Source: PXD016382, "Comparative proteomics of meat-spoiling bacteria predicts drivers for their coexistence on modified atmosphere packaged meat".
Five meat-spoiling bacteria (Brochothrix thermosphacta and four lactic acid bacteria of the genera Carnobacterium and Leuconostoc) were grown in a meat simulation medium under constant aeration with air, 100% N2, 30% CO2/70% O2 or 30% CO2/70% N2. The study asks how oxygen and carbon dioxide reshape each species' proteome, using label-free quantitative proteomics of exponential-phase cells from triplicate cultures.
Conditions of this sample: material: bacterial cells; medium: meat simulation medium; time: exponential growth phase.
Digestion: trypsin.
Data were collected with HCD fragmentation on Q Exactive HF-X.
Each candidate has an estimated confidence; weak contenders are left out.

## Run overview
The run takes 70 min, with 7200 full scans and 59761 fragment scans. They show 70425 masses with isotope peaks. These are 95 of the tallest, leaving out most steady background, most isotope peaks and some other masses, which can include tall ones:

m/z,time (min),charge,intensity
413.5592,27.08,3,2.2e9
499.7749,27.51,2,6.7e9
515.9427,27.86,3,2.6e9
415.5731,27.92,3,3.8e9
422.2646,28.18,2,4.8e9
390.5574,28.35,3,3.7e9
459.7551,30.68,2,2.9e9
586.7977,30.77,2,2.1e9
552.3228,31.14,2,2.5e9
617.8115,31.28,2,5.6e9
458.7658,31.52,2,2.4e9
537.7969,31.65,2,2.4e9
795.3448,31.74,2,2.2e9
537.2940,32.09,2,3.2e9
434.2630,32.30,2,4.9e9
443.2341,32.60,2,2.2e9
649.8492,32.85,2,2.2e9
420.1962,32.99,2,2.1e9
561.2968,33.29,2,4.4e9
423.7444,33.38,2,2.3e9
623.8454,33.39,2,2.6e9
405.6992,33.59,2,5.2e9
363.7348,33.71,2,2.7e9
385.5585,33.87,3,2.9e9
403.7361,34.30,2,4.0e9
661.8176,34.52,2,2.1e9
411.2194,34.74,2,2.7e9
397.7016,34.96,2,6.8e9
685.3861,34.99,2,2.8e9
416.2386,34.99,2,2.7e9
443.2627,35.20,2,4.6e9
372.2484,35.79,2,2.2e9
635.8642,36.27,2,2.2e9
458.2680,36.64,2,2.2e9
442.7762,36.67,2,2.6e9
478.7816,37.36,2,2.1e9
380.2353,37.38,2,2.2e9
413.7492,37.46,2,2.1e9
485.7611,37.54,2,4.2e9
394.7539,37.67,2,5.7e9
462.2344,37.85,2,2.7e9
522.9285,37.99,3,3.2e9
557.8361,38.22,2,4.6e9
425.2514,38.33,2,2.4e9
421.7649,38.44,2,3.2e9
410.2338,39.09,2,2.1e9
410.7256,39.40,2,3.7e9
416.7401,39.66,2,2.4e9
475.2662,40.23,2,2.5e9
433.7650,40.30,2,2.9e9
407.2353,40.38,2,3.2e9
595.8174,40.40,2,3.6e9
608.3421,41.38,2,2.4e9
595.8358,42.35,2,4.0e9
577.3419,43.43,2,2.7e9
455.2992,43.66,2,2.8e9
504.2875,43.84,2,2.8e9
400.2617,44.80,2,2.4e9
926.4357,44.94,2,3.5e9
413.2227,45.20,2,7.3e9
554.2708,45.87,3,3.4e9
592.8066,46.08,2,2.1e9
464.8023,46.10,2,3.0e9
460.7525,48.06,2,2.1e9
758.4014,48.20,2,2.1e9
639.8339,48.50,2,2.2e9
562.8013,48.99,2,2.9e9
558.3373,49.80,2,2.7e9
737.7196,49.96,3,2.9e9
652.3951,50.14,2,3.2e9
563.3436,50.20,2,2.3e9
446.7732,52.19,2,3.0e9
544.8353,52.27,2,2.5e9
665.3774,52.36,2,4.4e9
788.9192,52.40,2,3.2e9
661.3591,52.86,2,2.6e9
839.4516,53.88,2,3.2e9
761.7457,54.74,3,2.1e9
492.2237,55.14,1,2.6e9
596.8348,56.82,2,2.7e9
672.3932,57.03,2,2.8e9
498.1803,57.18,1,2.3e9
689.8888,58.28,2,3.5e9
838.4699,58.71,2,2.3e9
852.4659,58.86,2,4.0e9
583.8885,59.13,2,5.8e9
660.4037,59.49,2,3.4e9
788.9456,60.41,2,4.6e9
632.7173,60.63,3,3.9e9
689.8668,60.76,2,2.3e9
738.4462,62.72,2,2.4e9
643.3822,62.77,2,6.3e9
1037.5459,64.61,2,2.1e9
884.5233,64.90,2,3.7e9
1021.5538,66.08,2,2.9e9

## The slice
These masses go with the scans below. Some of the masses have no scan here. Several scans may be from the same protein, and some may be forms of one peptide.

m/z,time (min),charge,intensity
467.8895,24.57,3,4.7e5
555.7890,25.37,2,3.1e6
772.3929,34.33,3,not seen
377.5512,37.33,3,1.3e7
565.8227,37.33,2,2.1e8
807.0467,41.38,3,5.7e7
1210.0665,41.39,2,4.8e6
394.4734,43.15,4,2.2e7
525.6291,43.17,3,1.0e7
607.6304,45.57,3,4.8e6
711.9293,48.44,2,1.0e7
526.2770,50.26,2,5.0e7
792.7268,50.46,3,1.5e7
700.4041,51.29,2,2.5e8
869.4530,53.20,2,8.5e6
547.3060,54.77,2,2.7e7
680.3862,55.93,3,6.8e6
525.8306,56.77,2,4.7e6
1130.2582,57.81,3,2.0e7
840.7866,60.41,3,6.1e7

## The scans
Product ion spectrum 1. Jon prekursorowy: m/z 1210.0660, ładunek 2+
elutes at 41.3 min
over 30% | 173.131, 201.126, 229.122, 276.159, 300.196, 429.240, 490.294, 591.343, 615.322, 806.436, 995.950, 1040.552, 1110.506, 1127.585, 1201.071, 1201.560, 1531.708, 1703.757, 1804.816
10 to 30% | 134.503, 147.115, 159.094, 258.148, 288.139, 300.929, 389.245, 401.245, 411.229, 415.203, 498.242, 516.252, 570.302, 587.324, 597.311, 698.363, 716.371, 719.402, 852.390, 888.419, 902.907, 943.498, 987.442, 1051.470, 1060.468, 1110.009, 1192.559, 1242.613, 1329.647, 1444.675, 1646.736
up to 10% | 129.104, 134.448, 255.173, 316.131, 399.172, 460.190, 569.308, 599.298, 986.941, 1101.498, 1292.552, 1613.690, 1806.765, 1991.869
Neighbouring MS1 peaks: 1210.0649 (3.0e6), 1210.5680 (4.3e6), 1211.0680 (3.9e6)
Ions assigned:
- 129.104: y1-H2O
- 147.115: y1
- 159.094: immonium W
- 173.131: a2
- 201.126: b2
- 229.122: int VE
- 258.148: y2-H2O
- 276.159: y2
- 288.139: int WT
- 300.196: b3
- 389.245: y3
- 401.245: a4
- 411.229: b4-H2O
- 415.203: int VEW
- 429.240: b4
- 460.190: int WTGD
- 490.294: y4
- 516.252: int VEWT
- 587.324: a5
- 591.343: y5
- 597.311: b5-H2O
- 615.322: b5
- 698.363: b6-H2O
- 716.371: b6
- 719.402: y6
- 806.436: y7
- 852.390: y16++
- 888.419: b8
- 902.907: y17++
- 943.498: y8
- 986.941: y18-H2O++
- 987.442: y18-NH3++
- 995.950: y18++
- 1040.552: y9
- 1051.470: y19-H2O++
- 1060.468: y19++
- 1101.498: y20-NH3++
- 1110.009: y20++
- 1110.506: y20++ M+1
- 1127.585: y10
- 1201.071: parent-H2O++
- 1201.560: parent-NH3++
- 1242.613: y11
- 1292.552: b12
- 1329.647: y12
- 1444.675: y13
- 1531.708: y14
- 1613.690: b15
- 1646.736: y15
- 1703.757: y16
- 1804.816: y17
Best match: SIVEWTGDSDSDSPHSQTTIEK
Estimated confidence: confident, 99%
Protein: DUF1775 domain-containing protein (CNY62_04035, A0A1D2KDZ1)

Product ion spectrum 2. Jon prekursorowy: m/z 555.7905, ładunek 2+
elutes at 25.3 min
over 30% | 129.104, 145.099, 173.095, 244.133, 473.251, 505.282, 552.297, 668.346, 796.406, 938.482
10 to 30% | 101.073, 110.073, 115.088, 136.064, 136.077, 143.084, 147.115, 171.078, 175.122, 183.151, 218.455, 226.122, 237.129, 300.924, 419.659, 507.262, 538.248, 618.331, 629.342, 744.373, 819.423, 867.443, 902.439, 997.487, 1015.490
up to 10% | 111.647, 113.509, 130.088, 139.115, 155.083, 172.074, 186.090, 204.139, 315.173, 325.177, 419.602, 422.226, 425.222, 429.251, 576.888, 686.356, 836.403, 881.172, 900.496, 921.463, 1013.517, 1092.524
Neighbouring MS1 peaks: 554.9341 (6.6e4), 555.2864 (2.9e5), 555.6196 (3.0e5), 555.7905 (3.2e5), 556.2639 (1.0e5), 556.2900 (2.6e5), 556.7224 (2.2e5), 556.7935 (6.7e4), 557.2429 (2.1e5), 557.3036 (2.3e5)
Ions assigned:
- 101.073: immonium Q
- 136.077: immonium Y
- 145.099: a2
- 155.083: b2-H2O
- 173.095: b2
- 175.122: y1
- 226.122: b3-H2O
- 244.133: b3
- 315.173: b4
- 425.222: b5-H2O
- 505.282: y5
- 668.346: y6
- 796.406: y7
- 867.443: y8
- 921.463: y9-NH3
- 938.482: y9
Best match: TAAAQYGATTR
Estimated confidence: confident, 99%
Protein: NlpC/P60 domain-containing protein (CNY62_07085, A0A291BYC1)

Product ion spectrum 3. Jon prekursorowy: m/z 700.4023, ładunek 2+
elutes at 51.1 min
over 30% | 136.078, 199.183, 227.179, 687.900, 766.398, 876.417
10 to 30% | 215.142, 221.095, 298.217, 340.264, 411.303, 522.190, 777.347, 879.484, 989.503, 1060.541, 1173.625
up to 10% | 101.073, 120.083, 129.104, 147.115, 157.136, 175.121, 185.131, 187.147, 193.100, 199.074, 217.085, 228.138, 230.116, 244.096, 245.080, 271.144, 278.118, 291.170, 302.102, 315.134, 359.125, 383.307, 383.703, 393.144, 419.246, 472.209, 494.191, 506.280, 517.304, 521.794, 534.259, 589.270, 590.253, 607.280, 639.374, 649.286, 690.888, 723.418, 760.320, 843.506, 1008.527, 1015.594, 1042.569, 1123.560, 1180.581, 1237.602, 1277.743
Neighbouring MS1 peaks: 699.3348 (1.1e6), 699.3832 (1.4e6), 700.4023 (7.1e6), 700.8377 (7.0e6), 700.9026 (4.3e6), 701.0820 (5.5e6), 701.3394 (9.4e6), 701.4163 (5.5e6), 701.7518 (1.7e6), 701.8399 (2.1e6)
Ions assigned:
- 101.073: immonium Q
- 129.104: y1-H2O
- 147.115: y1
- 199.183: a2
- 227.179: b2
- 291.170: y3
- 298.217: int ILA
- 340.264: b3
- 359.125: int DQD
- 383.307: a4
- 411.303: b4
- 534.259: y5
- 649.286: y6
- 760.320: y7-NH3
- 777.347: y7
- 876.417: y8
- 989.503: y9
- 1060.541: y10
- 1173.625: y11
Best match: LILAIVQDQDSGK
Estimated confidence: confident, 99%
Protein: Signal transduction receptor, cyclic di-AMP binding (darA, A0A1D2KF89)

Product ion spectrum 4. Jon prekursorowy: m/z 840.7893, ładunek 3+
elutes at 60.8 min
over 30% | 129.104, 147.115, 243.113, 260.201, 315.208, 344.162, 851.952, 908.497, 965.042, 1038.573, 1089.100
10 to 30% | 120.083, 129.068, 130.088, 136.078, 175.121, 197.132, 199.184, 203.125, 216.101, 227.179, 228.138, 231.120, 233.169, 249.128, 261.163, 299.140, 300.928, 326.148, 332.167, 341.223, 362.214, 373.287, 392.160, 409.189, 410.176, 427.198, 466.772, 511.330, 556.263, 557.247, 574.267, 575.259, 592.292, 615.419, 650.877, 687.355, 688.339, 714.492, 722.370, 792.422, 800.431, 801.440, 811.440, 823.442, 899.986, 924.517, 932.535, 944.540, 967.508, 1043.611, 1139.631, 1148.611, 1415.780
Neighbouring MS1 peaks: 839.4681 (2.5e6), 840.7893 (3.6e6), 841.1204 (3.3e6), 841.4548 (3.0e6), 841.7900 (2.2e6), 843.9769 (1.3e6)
Ions assigned:
- 120.083: immonium F
- 129.068: b2
- 129.104: y1-H2O
- 130.088: y1-NH3
- 147.115: y1
- 199.184: int II-CO
- 216.101: int NT
- 227.179: int II
- 233.169: int FI-CO
- 243.113: b3
- 249.128: int TF
- 260.201: y2
- 261.163: int FI
- 326.148: b4-H2O
- 344.162: b4
- 362.214: int TFI
- 373.287: y3
- 427.198: b5-H2O
- 574.267: b6-H2O
- 575.259: b6-NH3
- 615.419: y5
- 650.877: y11++
- 687.355: b7-H2O
- 688.339: b7-NH3
- 714.492: y6
- 823.442: y14++
- 851.952: y15++
- 899.986: y16-NH3++
- 908.497: y16++
- 944.540: y8
- 965.042: y17++
- 1038.573: y18++
- 1043.611: y9
- 1089.100: y19++
- 1139.631: y20++
- 1415.780: y12
Best match: AGNTTFIIGTEDEKVDDVLEIIK
Estimated confidence: confident, 99%
Protein: Signal transduction receptor, cyclic di-AMP binding (darA, A0A1D2KF89)

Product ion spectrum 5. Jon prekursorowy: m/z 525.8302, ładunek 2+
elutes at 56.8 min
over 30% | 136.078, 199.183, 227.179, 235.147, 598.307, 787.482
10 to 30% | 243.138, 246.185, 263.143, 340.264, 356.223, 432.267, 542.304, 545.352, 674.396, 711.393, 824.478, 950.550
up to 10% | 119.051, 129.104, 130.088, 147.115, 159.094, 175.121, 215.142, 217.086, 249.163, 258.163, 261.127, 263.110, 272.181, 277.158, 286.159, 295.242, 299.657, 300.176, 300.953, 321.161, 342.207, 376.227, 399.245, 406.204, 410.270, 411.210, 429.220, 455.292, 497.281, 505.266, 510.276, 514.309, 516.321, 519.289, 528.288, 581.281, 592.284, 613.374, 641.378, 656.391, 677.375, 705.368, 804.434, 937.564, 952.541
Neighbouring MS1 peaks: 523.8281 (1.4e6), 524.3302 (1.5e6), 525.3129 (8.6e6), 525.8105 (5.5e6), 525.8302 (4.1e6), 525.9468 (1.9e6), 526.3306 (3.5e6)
Ions assigned:
- 136.078: immonium Y
- 175.121: y1
- 199.183: a2
- 227.179: b2
- 261.127: int PY
- 299.657: y4++
- 321.161: y2-NH3
- 340.264: b3
- 581.281: y4-NH3
- 598.307: y4
- 711.393: y5
- 824.478: y6
- 937.564: y7
Best match: LLLIPYYR
Estimated confidence: confident, 99%
Protein: Putative acetyltransferase (BTBSAS_180025, A0A2X0QHI6)

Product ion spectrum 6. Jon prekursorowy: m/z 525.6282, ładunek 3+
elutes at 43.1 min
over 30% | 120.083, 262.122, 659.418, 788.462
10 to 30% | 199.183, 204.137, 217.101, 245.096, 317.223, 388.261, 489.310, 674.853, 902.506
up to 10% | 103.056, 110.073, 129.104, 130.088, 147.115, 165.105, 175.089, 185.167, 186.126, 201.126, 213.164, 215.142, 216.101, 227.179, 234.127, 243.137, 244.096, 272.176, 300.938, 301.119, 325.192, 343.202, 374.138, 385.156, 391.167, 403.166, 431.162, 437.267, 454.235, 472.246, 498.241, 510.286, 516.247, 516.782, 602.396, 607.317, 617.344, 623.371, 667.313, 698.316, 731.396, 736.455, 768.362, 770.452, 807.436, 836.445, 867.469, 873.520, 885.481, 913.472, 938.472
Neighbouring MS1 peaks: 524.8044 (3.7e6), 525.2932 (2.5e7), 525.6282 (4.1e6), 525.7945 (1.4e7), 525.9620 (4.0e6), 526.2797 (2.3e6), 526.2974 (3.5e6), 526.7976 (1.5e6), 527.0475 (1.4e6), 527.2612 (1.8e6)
Ions assigned:
- 110.073: immonium H
- 199.183: a2
- 227.179: b2
- 272.176: y2
- 437.267: y7++
- 510.286: y4
- 617.344: y10++
- 623.371: y5
- 674.853: y11++
- 731.396: y12++
- 736.455: y6
- 873.520: y7
Best match: LIDMTQHLLTHPR
Estimated confidence: probable, 90%
Protein: Pur operon repressor (purR, A0A1D2KF66)
Probably mixed in: FNEGLTALGK (2+), giving y1 147.115, y2 204.137, b2 262.122, y3 317.223, y4 388.261, b3 391.167, y5 489.310, y6 602.396, y7 659.418, y8 788.462, y9 902.506

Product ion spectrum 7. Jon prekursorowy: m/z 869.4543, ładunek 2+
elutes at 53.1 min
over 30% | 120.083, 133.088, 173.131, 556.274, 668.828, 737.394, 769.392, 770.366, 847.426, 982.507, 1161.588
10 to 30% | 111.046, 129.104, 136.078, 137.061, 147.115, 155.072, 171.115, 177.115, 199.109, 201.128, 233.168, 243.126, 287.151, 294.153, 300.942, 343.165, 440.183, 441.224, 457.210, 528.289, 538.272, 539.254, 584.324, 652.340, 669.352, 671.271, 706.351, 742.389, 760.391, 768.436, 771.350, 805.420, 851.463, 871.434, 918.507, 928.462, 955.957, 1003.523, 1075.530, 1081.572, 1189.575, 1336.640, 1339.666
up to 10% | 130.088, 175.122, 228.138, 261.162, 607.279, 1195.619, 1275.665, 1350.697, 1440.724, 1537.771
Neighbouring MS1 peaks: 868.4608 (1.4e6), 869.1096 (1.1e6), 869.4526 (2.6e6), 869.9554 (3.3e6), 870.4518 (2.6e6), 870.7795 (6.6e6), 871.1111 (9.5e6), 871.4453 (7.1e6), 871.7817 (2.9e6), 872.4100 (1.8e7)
Ions assigned:
- 120.083: immonium F
- 129.104: y1-H2O
- 130.088: y1-NH3
- 147.115: y1
- 173.131: a2
- 201.128: b2
- 294.153: y2
- 343.165: int PTGS
- 441.224: y3
- 457.210: int PTGSN
- 607.279: y5-CH4SO
- 671.271: y5
- 706.351: y6-CH4SO
- 737.394: y14-CH4SO++
- 760.391: y14-H2O++
- 769.392: y14++
- 805.420: y7-CH4SO
- 851.463: b9-H2O
- 918.507: y8-CH4SO
- 982.507: y8
- 1081.572: y9
- 1195.619: y10
- 1339.666: y12
- 1440.724: y13
- 1537.771: y14
Best match: SLPTGSNVLVVDDFM(+15.99)K
Estimated confidence: confident, 99%
Protein: Pur operon repressor (purR, A0A1D2KF66)

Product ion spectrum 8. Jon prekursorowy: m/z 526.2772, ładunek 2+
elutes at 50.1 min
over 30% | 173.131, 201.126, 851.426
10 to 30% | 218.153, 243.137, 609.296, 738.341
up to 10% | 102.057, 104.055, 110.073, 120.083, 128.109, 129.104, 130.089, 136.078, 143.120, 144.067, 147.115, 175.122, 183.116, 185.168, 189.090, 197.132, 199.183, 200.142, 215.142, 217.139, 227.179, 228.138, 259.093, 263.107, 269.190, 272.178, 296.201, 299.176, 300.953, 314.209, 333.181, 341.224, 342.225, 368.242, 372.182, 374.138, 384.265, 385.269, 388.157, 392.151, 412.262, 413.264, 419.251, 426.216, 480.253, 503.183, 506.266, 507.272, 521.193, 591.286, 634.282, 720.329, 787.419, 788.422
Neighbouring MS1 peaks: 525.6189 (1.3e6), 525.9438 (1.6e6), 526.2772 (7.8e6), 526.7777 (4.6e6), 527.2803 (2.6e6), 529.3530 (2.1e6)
Ions assigned:
- 102.057: immonium E
- 120.083: immonium F
- 129.104: y1-H2O
- 130.089: y1-NH3
- 147.115: y1
- 173.131: a2
- 183.116: b2-H2O
- 199.183: int LL-CO
- 200.142: y2-H2O
- 201.126: b2
- 215.142: int LE-CO
- 218.153: y2
- 227.179: int LL
- 243.137: int LE
- 263.107: int FD
- 296.201: b3-H2O
- 314.209: b3
- 333.181: y3
- 372.182: int LEE
- 374.138: int EFD-H2O
- 392.151: int EFD
- 426.216: y7++
- 480.253: y4
- 521.193: int EEFD
- 591.286: y5-H2O
- 609.296: y5
- 720.329: y6-H2O
- 738.341: y6
- 851.426: y7
Best match: SLLEEFDAK
Estimated confidence: confident, 99%
Protein: Pur operon repressor (purR, A0A1D2KF66)

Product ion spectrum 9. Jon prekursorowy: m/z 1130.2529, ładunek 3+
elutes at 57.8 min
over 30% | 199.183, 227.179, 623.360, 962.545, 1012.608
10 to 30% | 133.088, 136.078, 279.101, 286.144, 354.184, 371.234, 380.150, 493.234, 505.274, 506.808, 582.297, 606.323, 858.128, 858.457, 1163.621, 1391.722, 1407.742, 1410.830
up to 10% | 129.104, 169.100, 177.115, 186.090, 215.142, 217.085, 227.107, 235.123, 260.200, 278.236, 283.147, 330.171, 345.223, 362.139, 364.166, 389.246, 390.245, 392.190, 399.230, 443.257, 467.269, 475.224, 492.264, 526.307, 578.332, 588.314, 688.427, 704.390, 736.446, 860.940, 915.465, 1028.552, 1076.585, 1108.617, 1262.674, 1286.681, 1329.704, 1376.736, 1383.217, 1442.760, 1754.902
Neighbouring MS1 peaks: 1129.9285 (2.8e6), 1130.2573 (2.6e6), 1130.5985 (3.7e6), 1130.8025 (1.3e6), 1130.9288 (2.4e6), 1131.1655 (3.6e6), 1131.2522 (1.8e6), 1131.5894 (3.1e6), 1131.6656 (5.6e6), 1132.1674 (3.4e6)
Ions assigned:
- 136.078: immonium Y
- 169.100: int PA
- 186.090: int GQ
- 199.183: a2
- 215.142: int IT
- 217.085: int DT
- 227.107: int PE
- 227.179: b2
- 235.123: int PH
- 260.200: y2
- 279.101: int YD
- 354.184: int PAGQ
- 362.139: int YDT-H2O
- 364.166: int PHE
- 371.234: y3-H2O
- 380.150: int YDT
- 389.246: y3
- 390.245: b3
- 392.190: int LYD
- 467.269: int PAGQL
- 492.264: int PHEK
- 493.234: int LYDT
- 505.274: b4
- 526.307: y4
- 582.297: int PAGQLD
- 588.314: b5-H2O
- 606.323: b5
- 623.360: y5
- 736.446: y6
- 962.545: y8
- 1076.585: y9
- 1163.621: y10
- 1376.736: y12
- 1383.217: y25-NH3++
- 1391.722: y25++
- 1754.902: y15
Best match: LLYDTPAGQLDYGIITNYNVSNPEIPHEKI as its M+1 isotope
Estimated confidence: probable, 85%
Also possible: LLYDTPAGQ(+0.98)LDYGIITNYNVSNPEIPHEKI (unlikely, 10%)
Protein: Monooxygenase (BTBSAS_90075, A0A1D2KYR8)

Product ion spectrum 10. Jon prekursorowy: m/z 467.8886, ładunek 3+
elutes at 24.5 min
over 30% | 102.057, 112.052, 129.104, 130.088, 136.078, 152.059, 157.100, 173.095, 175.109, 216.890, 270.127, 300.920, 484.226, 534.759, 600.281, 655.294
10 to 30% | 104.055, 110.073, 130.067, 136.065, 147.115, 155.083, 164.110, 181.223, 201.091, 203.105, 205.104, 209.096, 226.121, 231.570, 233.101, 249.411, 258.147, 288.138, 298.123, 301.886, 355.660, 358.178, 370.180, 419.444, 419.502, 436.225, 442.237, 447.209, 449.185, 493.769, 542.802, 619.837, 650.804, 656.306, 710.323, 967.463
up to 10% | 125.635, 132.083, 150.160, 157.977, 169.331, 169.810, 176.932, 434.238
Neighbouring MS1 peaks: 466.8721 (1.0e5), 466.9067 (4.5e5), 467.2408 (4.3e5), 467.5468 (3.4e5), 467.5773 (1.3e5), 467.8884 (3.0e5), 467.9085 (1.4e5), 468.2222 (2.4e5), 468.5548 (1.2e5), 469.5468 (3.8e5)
Ions assigned:
- 102.057: immonium E
- 104.055: immonium M
- 129.104: y1-H2O
- 130.088: y1-NH3
- 136.078: immonium Y
- 147.115: y1
- 175.109: a2
- 203.105: b2
- 258.147: y2-H2O
- 534.759: y8++
- 600.281: y9++
- 650.804: y10++
- 967.463: y7
Best match: TTMTYERNEEK
Estimated confidence: confident, 99%
Protein: Peroxiredoxin (CNY62_01200, A0A1D2LUM2)

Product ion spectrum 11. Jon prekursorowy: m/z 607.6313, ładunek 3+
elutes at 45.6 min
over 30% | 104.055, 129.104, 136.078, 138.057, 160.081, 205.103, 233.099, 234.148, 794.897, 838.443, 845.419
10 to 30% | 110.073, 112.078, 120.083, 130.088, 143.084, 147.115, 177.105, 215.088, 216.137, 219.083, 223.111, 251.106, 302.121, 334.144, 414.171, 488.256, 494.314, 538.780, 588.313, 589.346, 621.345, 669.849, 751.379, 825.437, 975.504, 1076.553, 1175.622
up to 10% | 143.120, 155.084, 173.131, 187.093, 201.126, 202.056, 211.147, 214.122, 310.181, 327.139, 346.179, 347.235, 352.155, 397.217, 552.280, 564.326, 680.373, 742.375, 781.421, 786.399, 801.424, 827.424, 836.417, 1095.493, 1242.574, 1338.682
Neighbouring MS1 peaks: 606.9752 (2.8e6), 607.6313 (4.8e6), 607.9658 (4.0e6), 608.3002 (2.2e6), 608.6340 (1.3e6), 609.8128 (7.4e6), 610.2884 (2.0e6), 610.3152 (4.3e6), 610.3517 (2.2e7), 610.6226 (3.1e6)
Ions assigned:
- 104.055: immonium M
- 110.073: immonium H
- 120.083: immonium F
- 129.104: y1-H2O
- 130.088: y1-NH3
- 136.078: immonium Y
- 147.115: y1
- 173.131: int VT-CO
- 201.126: int VT
- 205.103: a2
- 215.088: b2-H2O
- 216.137: y2-H2O
- 223.111: int SY-CO
- 233.099: b2
- 234.148: y2
- 251.106: int SY
- 302.121: b3-H2O
- 327.139: int YY
- 334.144: int ADF
- 347.235: y3
- 352.155: int TSY
- 414.171: int SYY
- 488.256: y9++
- 538.780: y10++
- 588.313: y11++
- 669.849: y12++
- 680.373: y6
- 742.375: y13-H2O++
- 751.379: y13++
- 781.421: y7
- 794.897: y14++
- 836.417: y15-H2O++
- 838.443: y8
- 845.419: y15++
- 975.504: y9
- 1076.553: y10
- 1175.622: y11
- 1338.682: y12
Best match: MTSYYVTHGTADFLSK
Estimated confidence: confident, 99%
Protein: Monooxygenase (BTBSAS_90075, A0A1D2KYR8)

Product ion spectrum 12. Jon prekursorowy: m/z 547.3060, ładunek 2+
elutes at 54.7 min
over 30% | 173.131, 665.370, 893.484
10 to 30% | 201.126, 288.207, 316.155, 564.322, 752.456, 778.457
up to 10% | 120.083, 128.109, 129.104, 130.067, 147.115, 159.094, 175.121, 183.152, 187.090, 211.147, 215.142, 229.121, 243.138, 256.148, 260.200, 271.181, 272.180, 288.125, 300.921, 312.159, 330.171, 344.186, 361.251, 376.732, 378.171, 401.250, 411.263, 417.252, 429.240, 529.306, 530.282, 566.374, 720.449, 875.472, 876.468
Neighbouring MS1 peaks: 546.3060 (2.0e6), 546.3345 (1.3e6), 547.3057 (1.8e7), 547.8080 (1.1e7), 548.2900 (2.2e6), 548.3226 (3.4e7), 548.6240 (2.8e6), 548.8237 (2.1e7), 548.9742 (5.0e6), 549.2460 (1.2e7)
Ions assigned:
- 120.083: immonium F
- 173.131: a2
- 175.121: y1
- 201.126: b2
- 215.142: int IT
- 229.121: int ID
- 243.138: int EI
- 271.181: y2-NH3
- 288.207: y2
- 312.159: int DIT-H2O
- 316.155: b3
- 330.171: int DIT
- 378.171: int TFE
- 417.252: y3
- 429.240: b4
- 564.322: y4
- 665.370: y5
- 778.457: y6
- 875.472: y7-H2O
- 876.468: y7-H2O M+1
- 893.484: y7
Best match: SIDITFEIR
Estimated confidence: confident, 99%
Protein: Peroxiredoxin (CNY62_01200, A0A1D2LUM2)

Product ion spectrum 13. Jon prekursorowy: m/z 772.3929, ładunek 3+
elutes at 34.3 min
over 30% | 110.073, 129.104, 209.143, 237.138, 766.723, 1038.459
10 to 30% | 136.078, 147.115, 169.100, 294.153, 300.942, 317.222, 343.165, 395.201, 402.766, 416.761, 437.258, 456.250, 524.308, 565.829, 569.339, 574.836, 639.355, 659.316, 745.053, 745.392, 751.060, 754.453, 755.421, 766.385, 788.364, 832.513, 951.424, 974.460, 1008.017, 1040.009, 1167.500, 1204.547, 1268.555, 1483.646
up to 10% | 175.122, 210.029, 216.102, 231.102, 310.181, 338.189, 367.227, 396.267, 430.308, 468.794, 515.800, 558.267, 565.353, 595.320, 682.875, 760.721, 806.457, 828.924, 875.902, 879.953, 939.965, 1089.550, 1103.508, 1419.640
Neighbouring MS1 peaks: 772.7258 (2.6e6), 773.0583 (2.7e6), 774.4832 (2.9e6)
Ions assigned:
- 110.073: immonium H
- 129.104: y1-H2O
- 136.078: immonium Y
- 147.115: y1
- 169.100: int PA
- 209.143: a2
- 216.102: int SQ
- 231.102: int TE
- 237.138: b2
- 294.153: y2
- 338.189: b3
- 367.227: b7++
- 395.201: y3
- 396.267: int VKPA
- 416.761: b8++
- 437.258: b4
- 515.800: b10-NH3++
- 524.308: b10++
- 558.267: y4
- 565.353: b5
- 565.829: b11-H2O++
- 574.836: b11++
- 595.320: y5-CH4SO
- 639.355: b12++
- 659.316: y5
- 682.875: b13++
- 751.060: parent-CH4SO+++
- 766.385: parent-H2O+++
- 766.723: parent-NH3+++
- 788.364: y6
- 828.924: b15++
- 832.513: b8
- 875.902: y15++
- 939.965: y16++
- 951.424: y7
- 974.460: y8-CH4SO
- 1008.017: y18-CH4SO++
- 1038.459: y8
- 1040.009: y18++
- 1089.550: y19++
- 1103.508: y9-CH4SO
- 1167.500: y9
- 1204.547: y10-CH4SO
- 1268.555: y10
- 1419.640: y12-CH4SO
- 1483.646: y12
Best match: HVTVKPAVSQTESYETYTM(+15.99)K
Estimated confidence: confident, 99%
Protein: DUF1775 domain-containing protein (CNY62_04035, A0A1D2KDZ1)

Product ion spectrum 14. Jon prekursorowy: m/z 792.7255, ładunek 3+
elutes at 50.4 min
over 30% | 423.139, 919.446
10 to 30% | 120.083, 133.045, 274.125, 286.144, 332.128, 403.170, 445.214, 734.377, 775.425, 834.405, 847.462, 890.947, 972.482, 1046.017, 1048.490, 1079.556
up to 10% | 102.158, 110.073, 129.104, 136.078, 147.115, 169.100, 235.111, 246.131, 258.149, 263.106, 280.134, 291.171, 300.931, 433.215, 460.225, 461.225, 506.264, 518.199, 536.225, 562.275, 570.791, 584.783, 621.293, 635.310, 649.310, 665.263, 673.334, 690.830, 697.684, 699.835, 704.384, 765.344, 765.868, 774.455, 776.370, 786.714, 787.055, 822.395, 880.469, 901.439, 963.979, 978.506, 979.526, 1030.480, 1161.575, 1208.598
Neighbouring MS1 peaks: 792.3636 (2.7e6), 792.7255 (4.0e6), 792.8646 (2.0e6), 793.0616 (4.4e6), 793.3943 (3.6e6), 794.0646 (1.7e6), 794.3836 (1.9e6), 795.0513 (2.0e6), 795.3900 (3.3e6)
Ions assigned:
- 110.073: immonium H
- 120.083: immonium F
- 129.104: y1-H2O
- 136.078: immonium Y
- 147.115: y1
- 258.149: a3
- 286.144: b3
- 291.171: y3
- 433.215: b4
- 506.264: y5
- 584.783: b10++
- 621.293: y6
- 649.310: b11++
- 673.334: y12++
- 690.830: b12-H2O++
- 697.684: y18+++
- 699.835: b12++
- 734.377: y7
- 765.868: y14++
- 786.714: parent-H2O+++
- 787.055: parent-NH3+++
- 834.405: y15++
- 847.462: y8
- 890.947: y16++
- 972.482: y17++
- 978.506: y9
- 1046.017: y18++
- 1079.556: y10
- 1208.598: y11
Best match: DGLFYLHGQHETMLLDNTGSK
Estimated confidence: confident, 99%
Protein: Monooxygenase (BTBSAS_90075, A0A1D2KYR8)

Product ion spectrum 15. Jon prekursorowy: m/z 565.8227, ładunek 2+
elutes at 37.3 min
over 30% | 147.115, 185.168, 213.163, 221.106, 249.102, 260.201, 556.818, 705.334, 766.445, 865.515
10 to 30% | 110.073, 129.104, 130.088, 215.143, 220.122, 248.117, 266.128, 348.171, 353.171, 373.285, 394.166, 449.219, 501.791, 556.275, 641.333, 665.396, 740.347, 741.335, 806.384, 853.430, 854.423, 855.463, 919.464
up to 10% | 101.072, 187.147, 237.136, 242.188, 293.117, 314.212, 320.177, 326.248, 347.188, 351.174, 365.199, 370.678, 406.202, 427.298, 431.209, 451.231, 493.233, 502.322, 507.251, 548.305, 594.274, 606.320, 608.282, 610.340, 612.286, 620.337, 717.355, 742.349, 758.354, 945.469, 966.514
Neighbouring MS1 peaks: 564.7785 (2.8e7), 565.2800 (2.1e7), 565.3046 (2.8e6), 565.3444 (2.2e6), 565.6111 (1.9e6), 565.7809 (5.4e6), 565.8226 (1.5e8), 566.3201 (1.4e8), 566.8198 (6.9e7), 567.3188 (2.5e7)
Ions assigned:
- 101.072: a1
- 110.073: immonium H
- 129.104: y1-H2O
- 130.088: y1-NH3
- 147.115: y1
- 237.136: int HV
- 242.188: y2-H2O
- 248.117: b2-H2O
- 249.102: b2-NH3
- 260.201: y2
- 266.128: b2
- 293.117: int YE
- 347.188: b3-H2O
- 348.171: b3-NH3
- 365.199: b3
- 370.678: b6-H2O++
- 373.285: y3
- 394.166: int TYE
- 406.202: int YEI
- 449.219: b4-NH3
- 493.233: int VTYE
- 501.791: y8++
- 507.251: int TYEI
- 556.818: parent-H2O++
- 612.286: b5-NH3
- 665.396: y5
- 740.347: b6-H2O
- 741.335: b6-NH3
- 758.354: b6
- 766.445: y6
- 853.430: b7-H2O
- 854.423: b7-NH3
- 865.515: y7
- 966.514: b8-H2O
Best match: QHVTYEILK
Estimated confidence: confident, 99%
Protein: Peroxiredoxin (CNY62_01200, A0A1D2LUM2)
Probably mixed in: LVLTPGAEGM(+15.99)K (2+), giving b2 213.163, b3 326.248, y3 351.174, b4 427.298, y6 608.282, y7 705.334, y8 806.384, y9 919.464

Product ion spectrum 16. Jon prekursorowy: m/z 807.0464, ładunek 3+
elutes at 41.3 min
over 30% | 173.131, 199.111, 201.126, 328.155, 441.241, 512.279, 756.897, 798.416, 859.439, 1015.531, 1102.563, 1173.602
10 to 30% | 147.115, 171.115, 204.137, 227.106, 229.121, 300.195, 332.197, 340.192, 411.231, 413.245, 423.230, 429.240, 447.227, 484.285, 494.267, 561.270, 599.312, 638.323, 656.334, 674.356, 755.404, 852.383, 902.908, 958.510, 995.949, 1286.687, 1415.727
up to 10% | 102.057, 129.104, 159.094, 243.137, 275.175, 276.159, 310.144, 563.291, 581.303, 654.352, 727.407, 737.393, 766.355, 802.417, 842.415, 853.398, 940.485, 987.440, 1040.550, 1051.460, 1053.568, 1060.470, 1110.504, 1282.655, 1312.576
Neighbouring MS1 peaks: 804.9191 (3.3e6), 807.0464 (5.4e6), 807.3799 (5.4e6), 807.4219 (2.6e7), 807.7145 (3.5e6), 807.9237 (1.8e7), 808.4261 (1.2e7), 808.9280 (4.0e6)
The same neutral mass as scan 1, in a different charge state and at about the same time. Shared peaks include scan 1's b4, y1, y2, y9, y16++, y17++, y18++ and y19++.
Ions assigned:
- 102.057: immonium E
- 129.104: y1-H2O
- 147.115: y1
- 159.094: immonium W
- 173.131: a2
- 201.126: b2
- 276.159: y2
- 300.195: b3
- 411.231: b4-H2O
- 429.240: b4
- 766.355: y14++
- 852.383: y16++
- 902.908: y17++
- 987.440: y18-NH3++
- 995.949: y18++
- 1040.550: y9
- 1051.460: y19-H2O++
- 1060.470: y19++
Best match: SIVEWTGDSDSDSPHSQTTIEK
Estimated confidence: probable, 90%
Protein: DUF1775 domain-containing protein (CNY62_04035, A0A1D2KDZ1)
Probably mixed in: TPELASGVGQLNDGAGK (2+), giving b2 199.111, y2 204.137, y3 275.175, b3 328.155, y4 332.197, b4 441.241, y5 447.227, b5 512.279, y6 561.270, b6 599.312, b7 656.334, y7 674.356, b8 755.404, y8 802.417, y9 859.439, b10 940.485, y10 958.510, y11 1015.531, b11 1053.568, y12 1102.563, y13 1173.602, y14 1286.687, y15 1415.727

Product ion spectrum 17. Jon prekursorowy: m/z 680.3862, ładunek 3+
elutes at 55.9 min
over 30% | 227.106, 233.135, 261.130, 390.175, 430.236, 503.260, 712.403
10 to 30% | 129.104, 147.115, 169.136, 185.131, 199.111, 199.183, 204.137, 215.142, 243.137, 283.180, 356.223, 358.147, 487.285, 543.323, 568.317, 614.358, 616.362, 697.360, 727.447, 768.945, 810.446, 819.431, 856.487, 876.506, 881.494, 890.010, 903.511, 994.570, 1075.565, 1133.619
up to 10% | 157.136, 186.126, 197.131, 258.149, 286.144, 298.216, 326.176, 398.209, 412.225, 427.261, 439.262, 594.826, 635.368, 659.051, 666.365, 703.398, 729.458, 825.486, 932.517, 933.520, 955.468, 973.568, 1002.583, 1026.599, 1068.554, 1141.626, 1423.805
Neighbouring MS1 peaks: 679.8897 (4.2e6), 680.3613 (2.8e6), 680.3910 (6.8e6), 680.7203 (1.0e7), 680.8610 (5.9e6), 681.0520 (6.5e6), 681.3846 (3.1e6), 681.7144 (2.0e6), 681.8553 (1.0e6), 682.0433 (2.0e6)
Ions assigned:
- 129.104: y1-H2O
- 147.115: y1
- 186.126: y2-H2O
- 197.131: b2-CH4SO
- 199.111: int PE-CO
- 204.137: y2
- 215.142: int IE-CO
- 227.106: int PE
- 233.135: a2
- 243.137: int IE
- 261.130: b2
- 283.180: int PGK
- 286.144: int DGL
- 326.176: b3-CH4SO
- 356.223: int IEL
- 390.175: b3
- 398.209: int PGKD
- 412.225: y4-H2O
- 430.236: y4
- 439.262: b4-CH4SO
- 503.260: b4
- 543.323: y5
- 568.317: int PGKDGL
- 614.358: y6
- 635.368: y12++
- 659.051: parent-CH4SO+++
- 703.398: y14-H2O++
- 712.403: y14++
- 727.447: y7
- 768.945: y15++
- 825.486: y16++
- 856.487: y8
- 881.494: b8-NH3
- 890.010: y17++
- 1026.599: y10
- 1141.626: y11
- 1423.805: y14
Best match: M(+15.99)IELLPGKDGLEIALPEGK
Estimated confidence: confident, 99%
Protein: Peroxiredoxin (CNY62_01200, A0A1D2LUM2)
Probably mixed in: AILELGGVADVSSK (2+), giving b2 185.131, b3 298.216, b4 427.261, y9 819.431, y10 932.517

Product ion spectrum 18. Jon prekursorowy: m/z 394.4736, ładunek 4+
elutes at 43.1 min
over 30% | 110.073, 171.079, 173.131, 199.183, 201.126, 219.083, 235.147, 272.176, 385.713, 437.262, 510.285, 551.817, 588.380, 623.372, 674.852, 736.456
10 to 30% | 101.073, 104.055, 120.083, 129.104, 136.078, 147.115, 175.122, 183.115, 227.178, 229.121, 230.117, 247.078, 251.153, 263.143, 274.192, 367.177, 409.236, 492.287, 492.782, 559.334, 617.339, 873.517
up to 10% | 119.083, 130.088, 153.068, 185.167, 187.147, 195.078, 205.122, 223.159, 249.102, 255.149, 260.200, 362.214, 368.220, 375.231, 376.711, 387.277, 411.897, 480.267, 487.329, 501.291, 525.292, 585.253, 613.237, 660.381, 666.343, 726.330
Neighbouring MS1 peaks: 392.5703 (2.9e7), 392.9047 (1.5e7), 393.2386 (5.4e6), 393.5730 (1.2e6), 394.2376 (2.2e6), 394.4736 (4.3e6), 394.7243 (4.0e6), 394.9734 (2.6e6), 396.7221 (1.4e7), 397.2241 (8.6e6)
The same neutral mass as scan 6, in a different charge state and at about the same time. Shared peaks include scan 6's y2, y4, y5, y6, y7, y7++, y10++ and y11++.
Ions assigned:
- 101.073: immonium Q
- 104.055: immonium M
- 110.073: immonium H
- 175.122: y1
- 199.183: a2
- 201.126: int ID-CO
- 205.122: y3++
- 219.083: int DM-CO
- 223.159: int HL-CO
- 227.178: b2
- 229.121: int ID
- 230.117: int TQ
- 247.078: int DM
- 251.153: int HL
- 255.149: y2-NH3
- 272.176: y2
- 367.177: int TQH
- 409.236: y3
- 411.897: y10+++
- 437.262: y7++
- 480.267: int TQHL
- 492.287: y8-H2O++
- 492.782: y8-NH3++
- 501.291: y8++
- 510.285: y4
- 551.817: y9++
- 617.339: y10++
- 623.372: y5
- 666.343: y11-NH3++
- 674.852: y11++
- 736.456: y6
- 873.517: y7
Best match: LIDMTQHLLTHPR
Estimated confidence: confident, 99%
Protein: Pur operon repressor (purR, A0A1D2KF66)

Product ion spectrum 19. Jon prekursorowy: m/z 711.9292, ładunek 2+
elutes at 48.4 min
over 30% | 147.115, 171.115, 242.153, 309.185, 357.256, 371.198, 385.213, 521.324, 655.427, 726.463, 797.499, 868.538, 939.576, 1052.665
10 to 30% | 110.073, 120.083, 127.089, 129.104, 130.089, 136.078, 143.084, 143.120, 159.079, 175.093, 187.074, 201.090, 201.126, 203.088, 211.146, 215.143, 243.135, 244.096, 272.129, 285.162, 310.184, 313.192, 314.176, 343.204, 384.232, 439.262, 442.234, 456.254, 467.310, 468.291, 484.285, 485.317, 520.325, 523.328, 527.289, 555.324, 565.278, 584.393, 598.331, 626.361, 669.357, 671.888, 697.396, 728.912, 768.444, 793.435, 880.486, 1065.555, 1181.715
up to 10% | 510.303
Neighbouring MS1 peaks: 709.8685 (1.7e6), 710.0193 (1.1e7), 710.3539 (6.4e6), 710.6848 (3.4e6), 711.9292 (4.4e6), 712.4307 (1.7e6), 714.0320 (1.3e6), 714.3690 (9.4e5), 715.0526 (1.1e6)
Ions assigned:
- 129.104: y1-H2O
- 130.089: y1-NH3
- 143.084: int AA
- 143.120: a2
- 147.115: y1
- 171.115: b2
- 201.090: int AE
- 211.146: int PI
- 242.153: b3
- 272.129: int AAE
- 285.162: int AAAA
- 313.192: int AAAV
- 314.176: int AEL
- 343.204: a4
- 357.256: y3
- 371.198: b4
- 385.213: int AAEL
- 468.291: y4-NH3
- 484.285: b5
- 485.317: y4
- 555.324: b6
- 626.361: b7
- 655.427: y6
- 697.396: b8
- 726.463: y7
- 768.444: b9
- 797.499: y8
- 868.538: y9
- 939.576: y10
- 1052.665: y11
- 1181.715: y12
Best match: VAAELAAAAAVQPIK
Estimated confidence: confident, 99%
Protein: NlpC/P60 domain-containing protein (CNY62_07085, A0A291BYC1)

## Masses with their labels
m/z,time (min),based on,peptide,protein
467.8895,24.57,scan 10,TTMTYERNEEK,Peroxiredoxin (A0A1D2LUM2)
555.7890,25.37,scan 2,TAAAQYGATTR,NlpC/P60 domain-containing protein (A0A291BYC1)
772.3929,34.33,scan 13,HVTVKPAVSQTESYETYTM(+15.99)K,DUF1775 domain-containing protein (A0A1D2KDZ1)
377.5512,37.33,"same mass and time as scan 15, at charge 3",QHVTYEILK,Peroxiredoxin (A0A1D2LUM2)
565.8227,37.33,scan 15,QHVTYEILK,Peroxiredoxin (A0A1D2LUM2)
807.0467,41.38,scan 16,SIVEWTGDSDSDSPHSQTTIEK,DUF1775 domain-containing protein (A0A1D2KDZ1)
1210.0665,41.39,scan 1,SIVEWTGDSDSDSPHSQTTIEK,DUF1775 domain-containing protein (A0A1D2KDZ1)
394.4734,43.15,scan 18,LIDMTQHLLTHPR,purR
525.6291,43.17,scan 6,LIDMTQHLLTHPR,purR
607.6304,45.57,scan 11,MTSYYVTHGTADFLSK,Monooxygenase (A0A1D2KYR8)
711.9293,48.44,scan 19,VAAELAAAAAVQPIK,NlpC/P60 domain-containing protein (A0A291BYC1)
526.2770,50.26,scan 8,SLLEEFDAK,purR
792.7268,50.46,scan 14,DGLFYLHGQHETMLLDNTGSK,Monooxygenase (A0A1D2KYR8)
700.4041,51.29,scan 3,LILAIVQDQDSGK,darA
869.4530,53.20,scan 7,SLPTGSNVLVVDDFM(+15.99)K,purR
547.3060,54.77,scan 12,SIDITFEIR,Peroxiredoxin (A0A1D2LUM2)
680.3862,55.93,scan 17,M(+15.99)IELLPGKDGLEIALPEGK,Peroxiredoxin (A0A1D2LUM2)
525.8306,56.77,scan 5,LLLIPYYR,Putative acetyltransferase (A0A2X0QHI6)
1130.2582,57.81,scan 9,LLYDTPAGQLDYGIITNYNVSNPEIPHEKI as its M+1 isotope,Monooxygenase (A0A1D2KYR8)
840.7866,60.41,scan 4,AGNTTFIIGTEDEKVDDVLEIIK,darA

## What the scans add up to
- Scans 1, 13 and 16: 2 peptides of DUF1775 domain-containing protein (CNY62_04035, A0A1D2KDZ1). These scans cover residues 24-43 and 133-154 of its 208 residues.
- Scans 2 and 19: 2 peptides of NlpC/P60 domain-containing protein (CNY62_07085, A0A291BYC1). These scans cover residues 218-232 and 339-349 of its 409 residues.
- Scans 3 and 4: 2 peptides of Signal transduction receptor, cyclic di-AMP binding (darA, A0A1D2KF89). These scans cover residues 3-15 and 39-61 of its 109 residues.
- Scans 6, 7, 8 and 18: 3 peptides of Pur operon repressor (purR, A0A1D2KF66). These scans cover residues 9-21, 192-207 and 217-225 of its 277 residues.
- Scans 9, 11 and 14: 3 peptides of Monooxygenase (BTBSAS_90075, A0A1D2KYR8). These scans cover residues 1-16, 24-44 and 140-169 of its 169 residues.
- Scans 10, 12, 15 and 17: 4 peptides of Peroxiredoxin (CNY62_01200, A0A1D2LUM2). These scans cover residues 1-19, 53-72 and 79-87 of its 127 residues.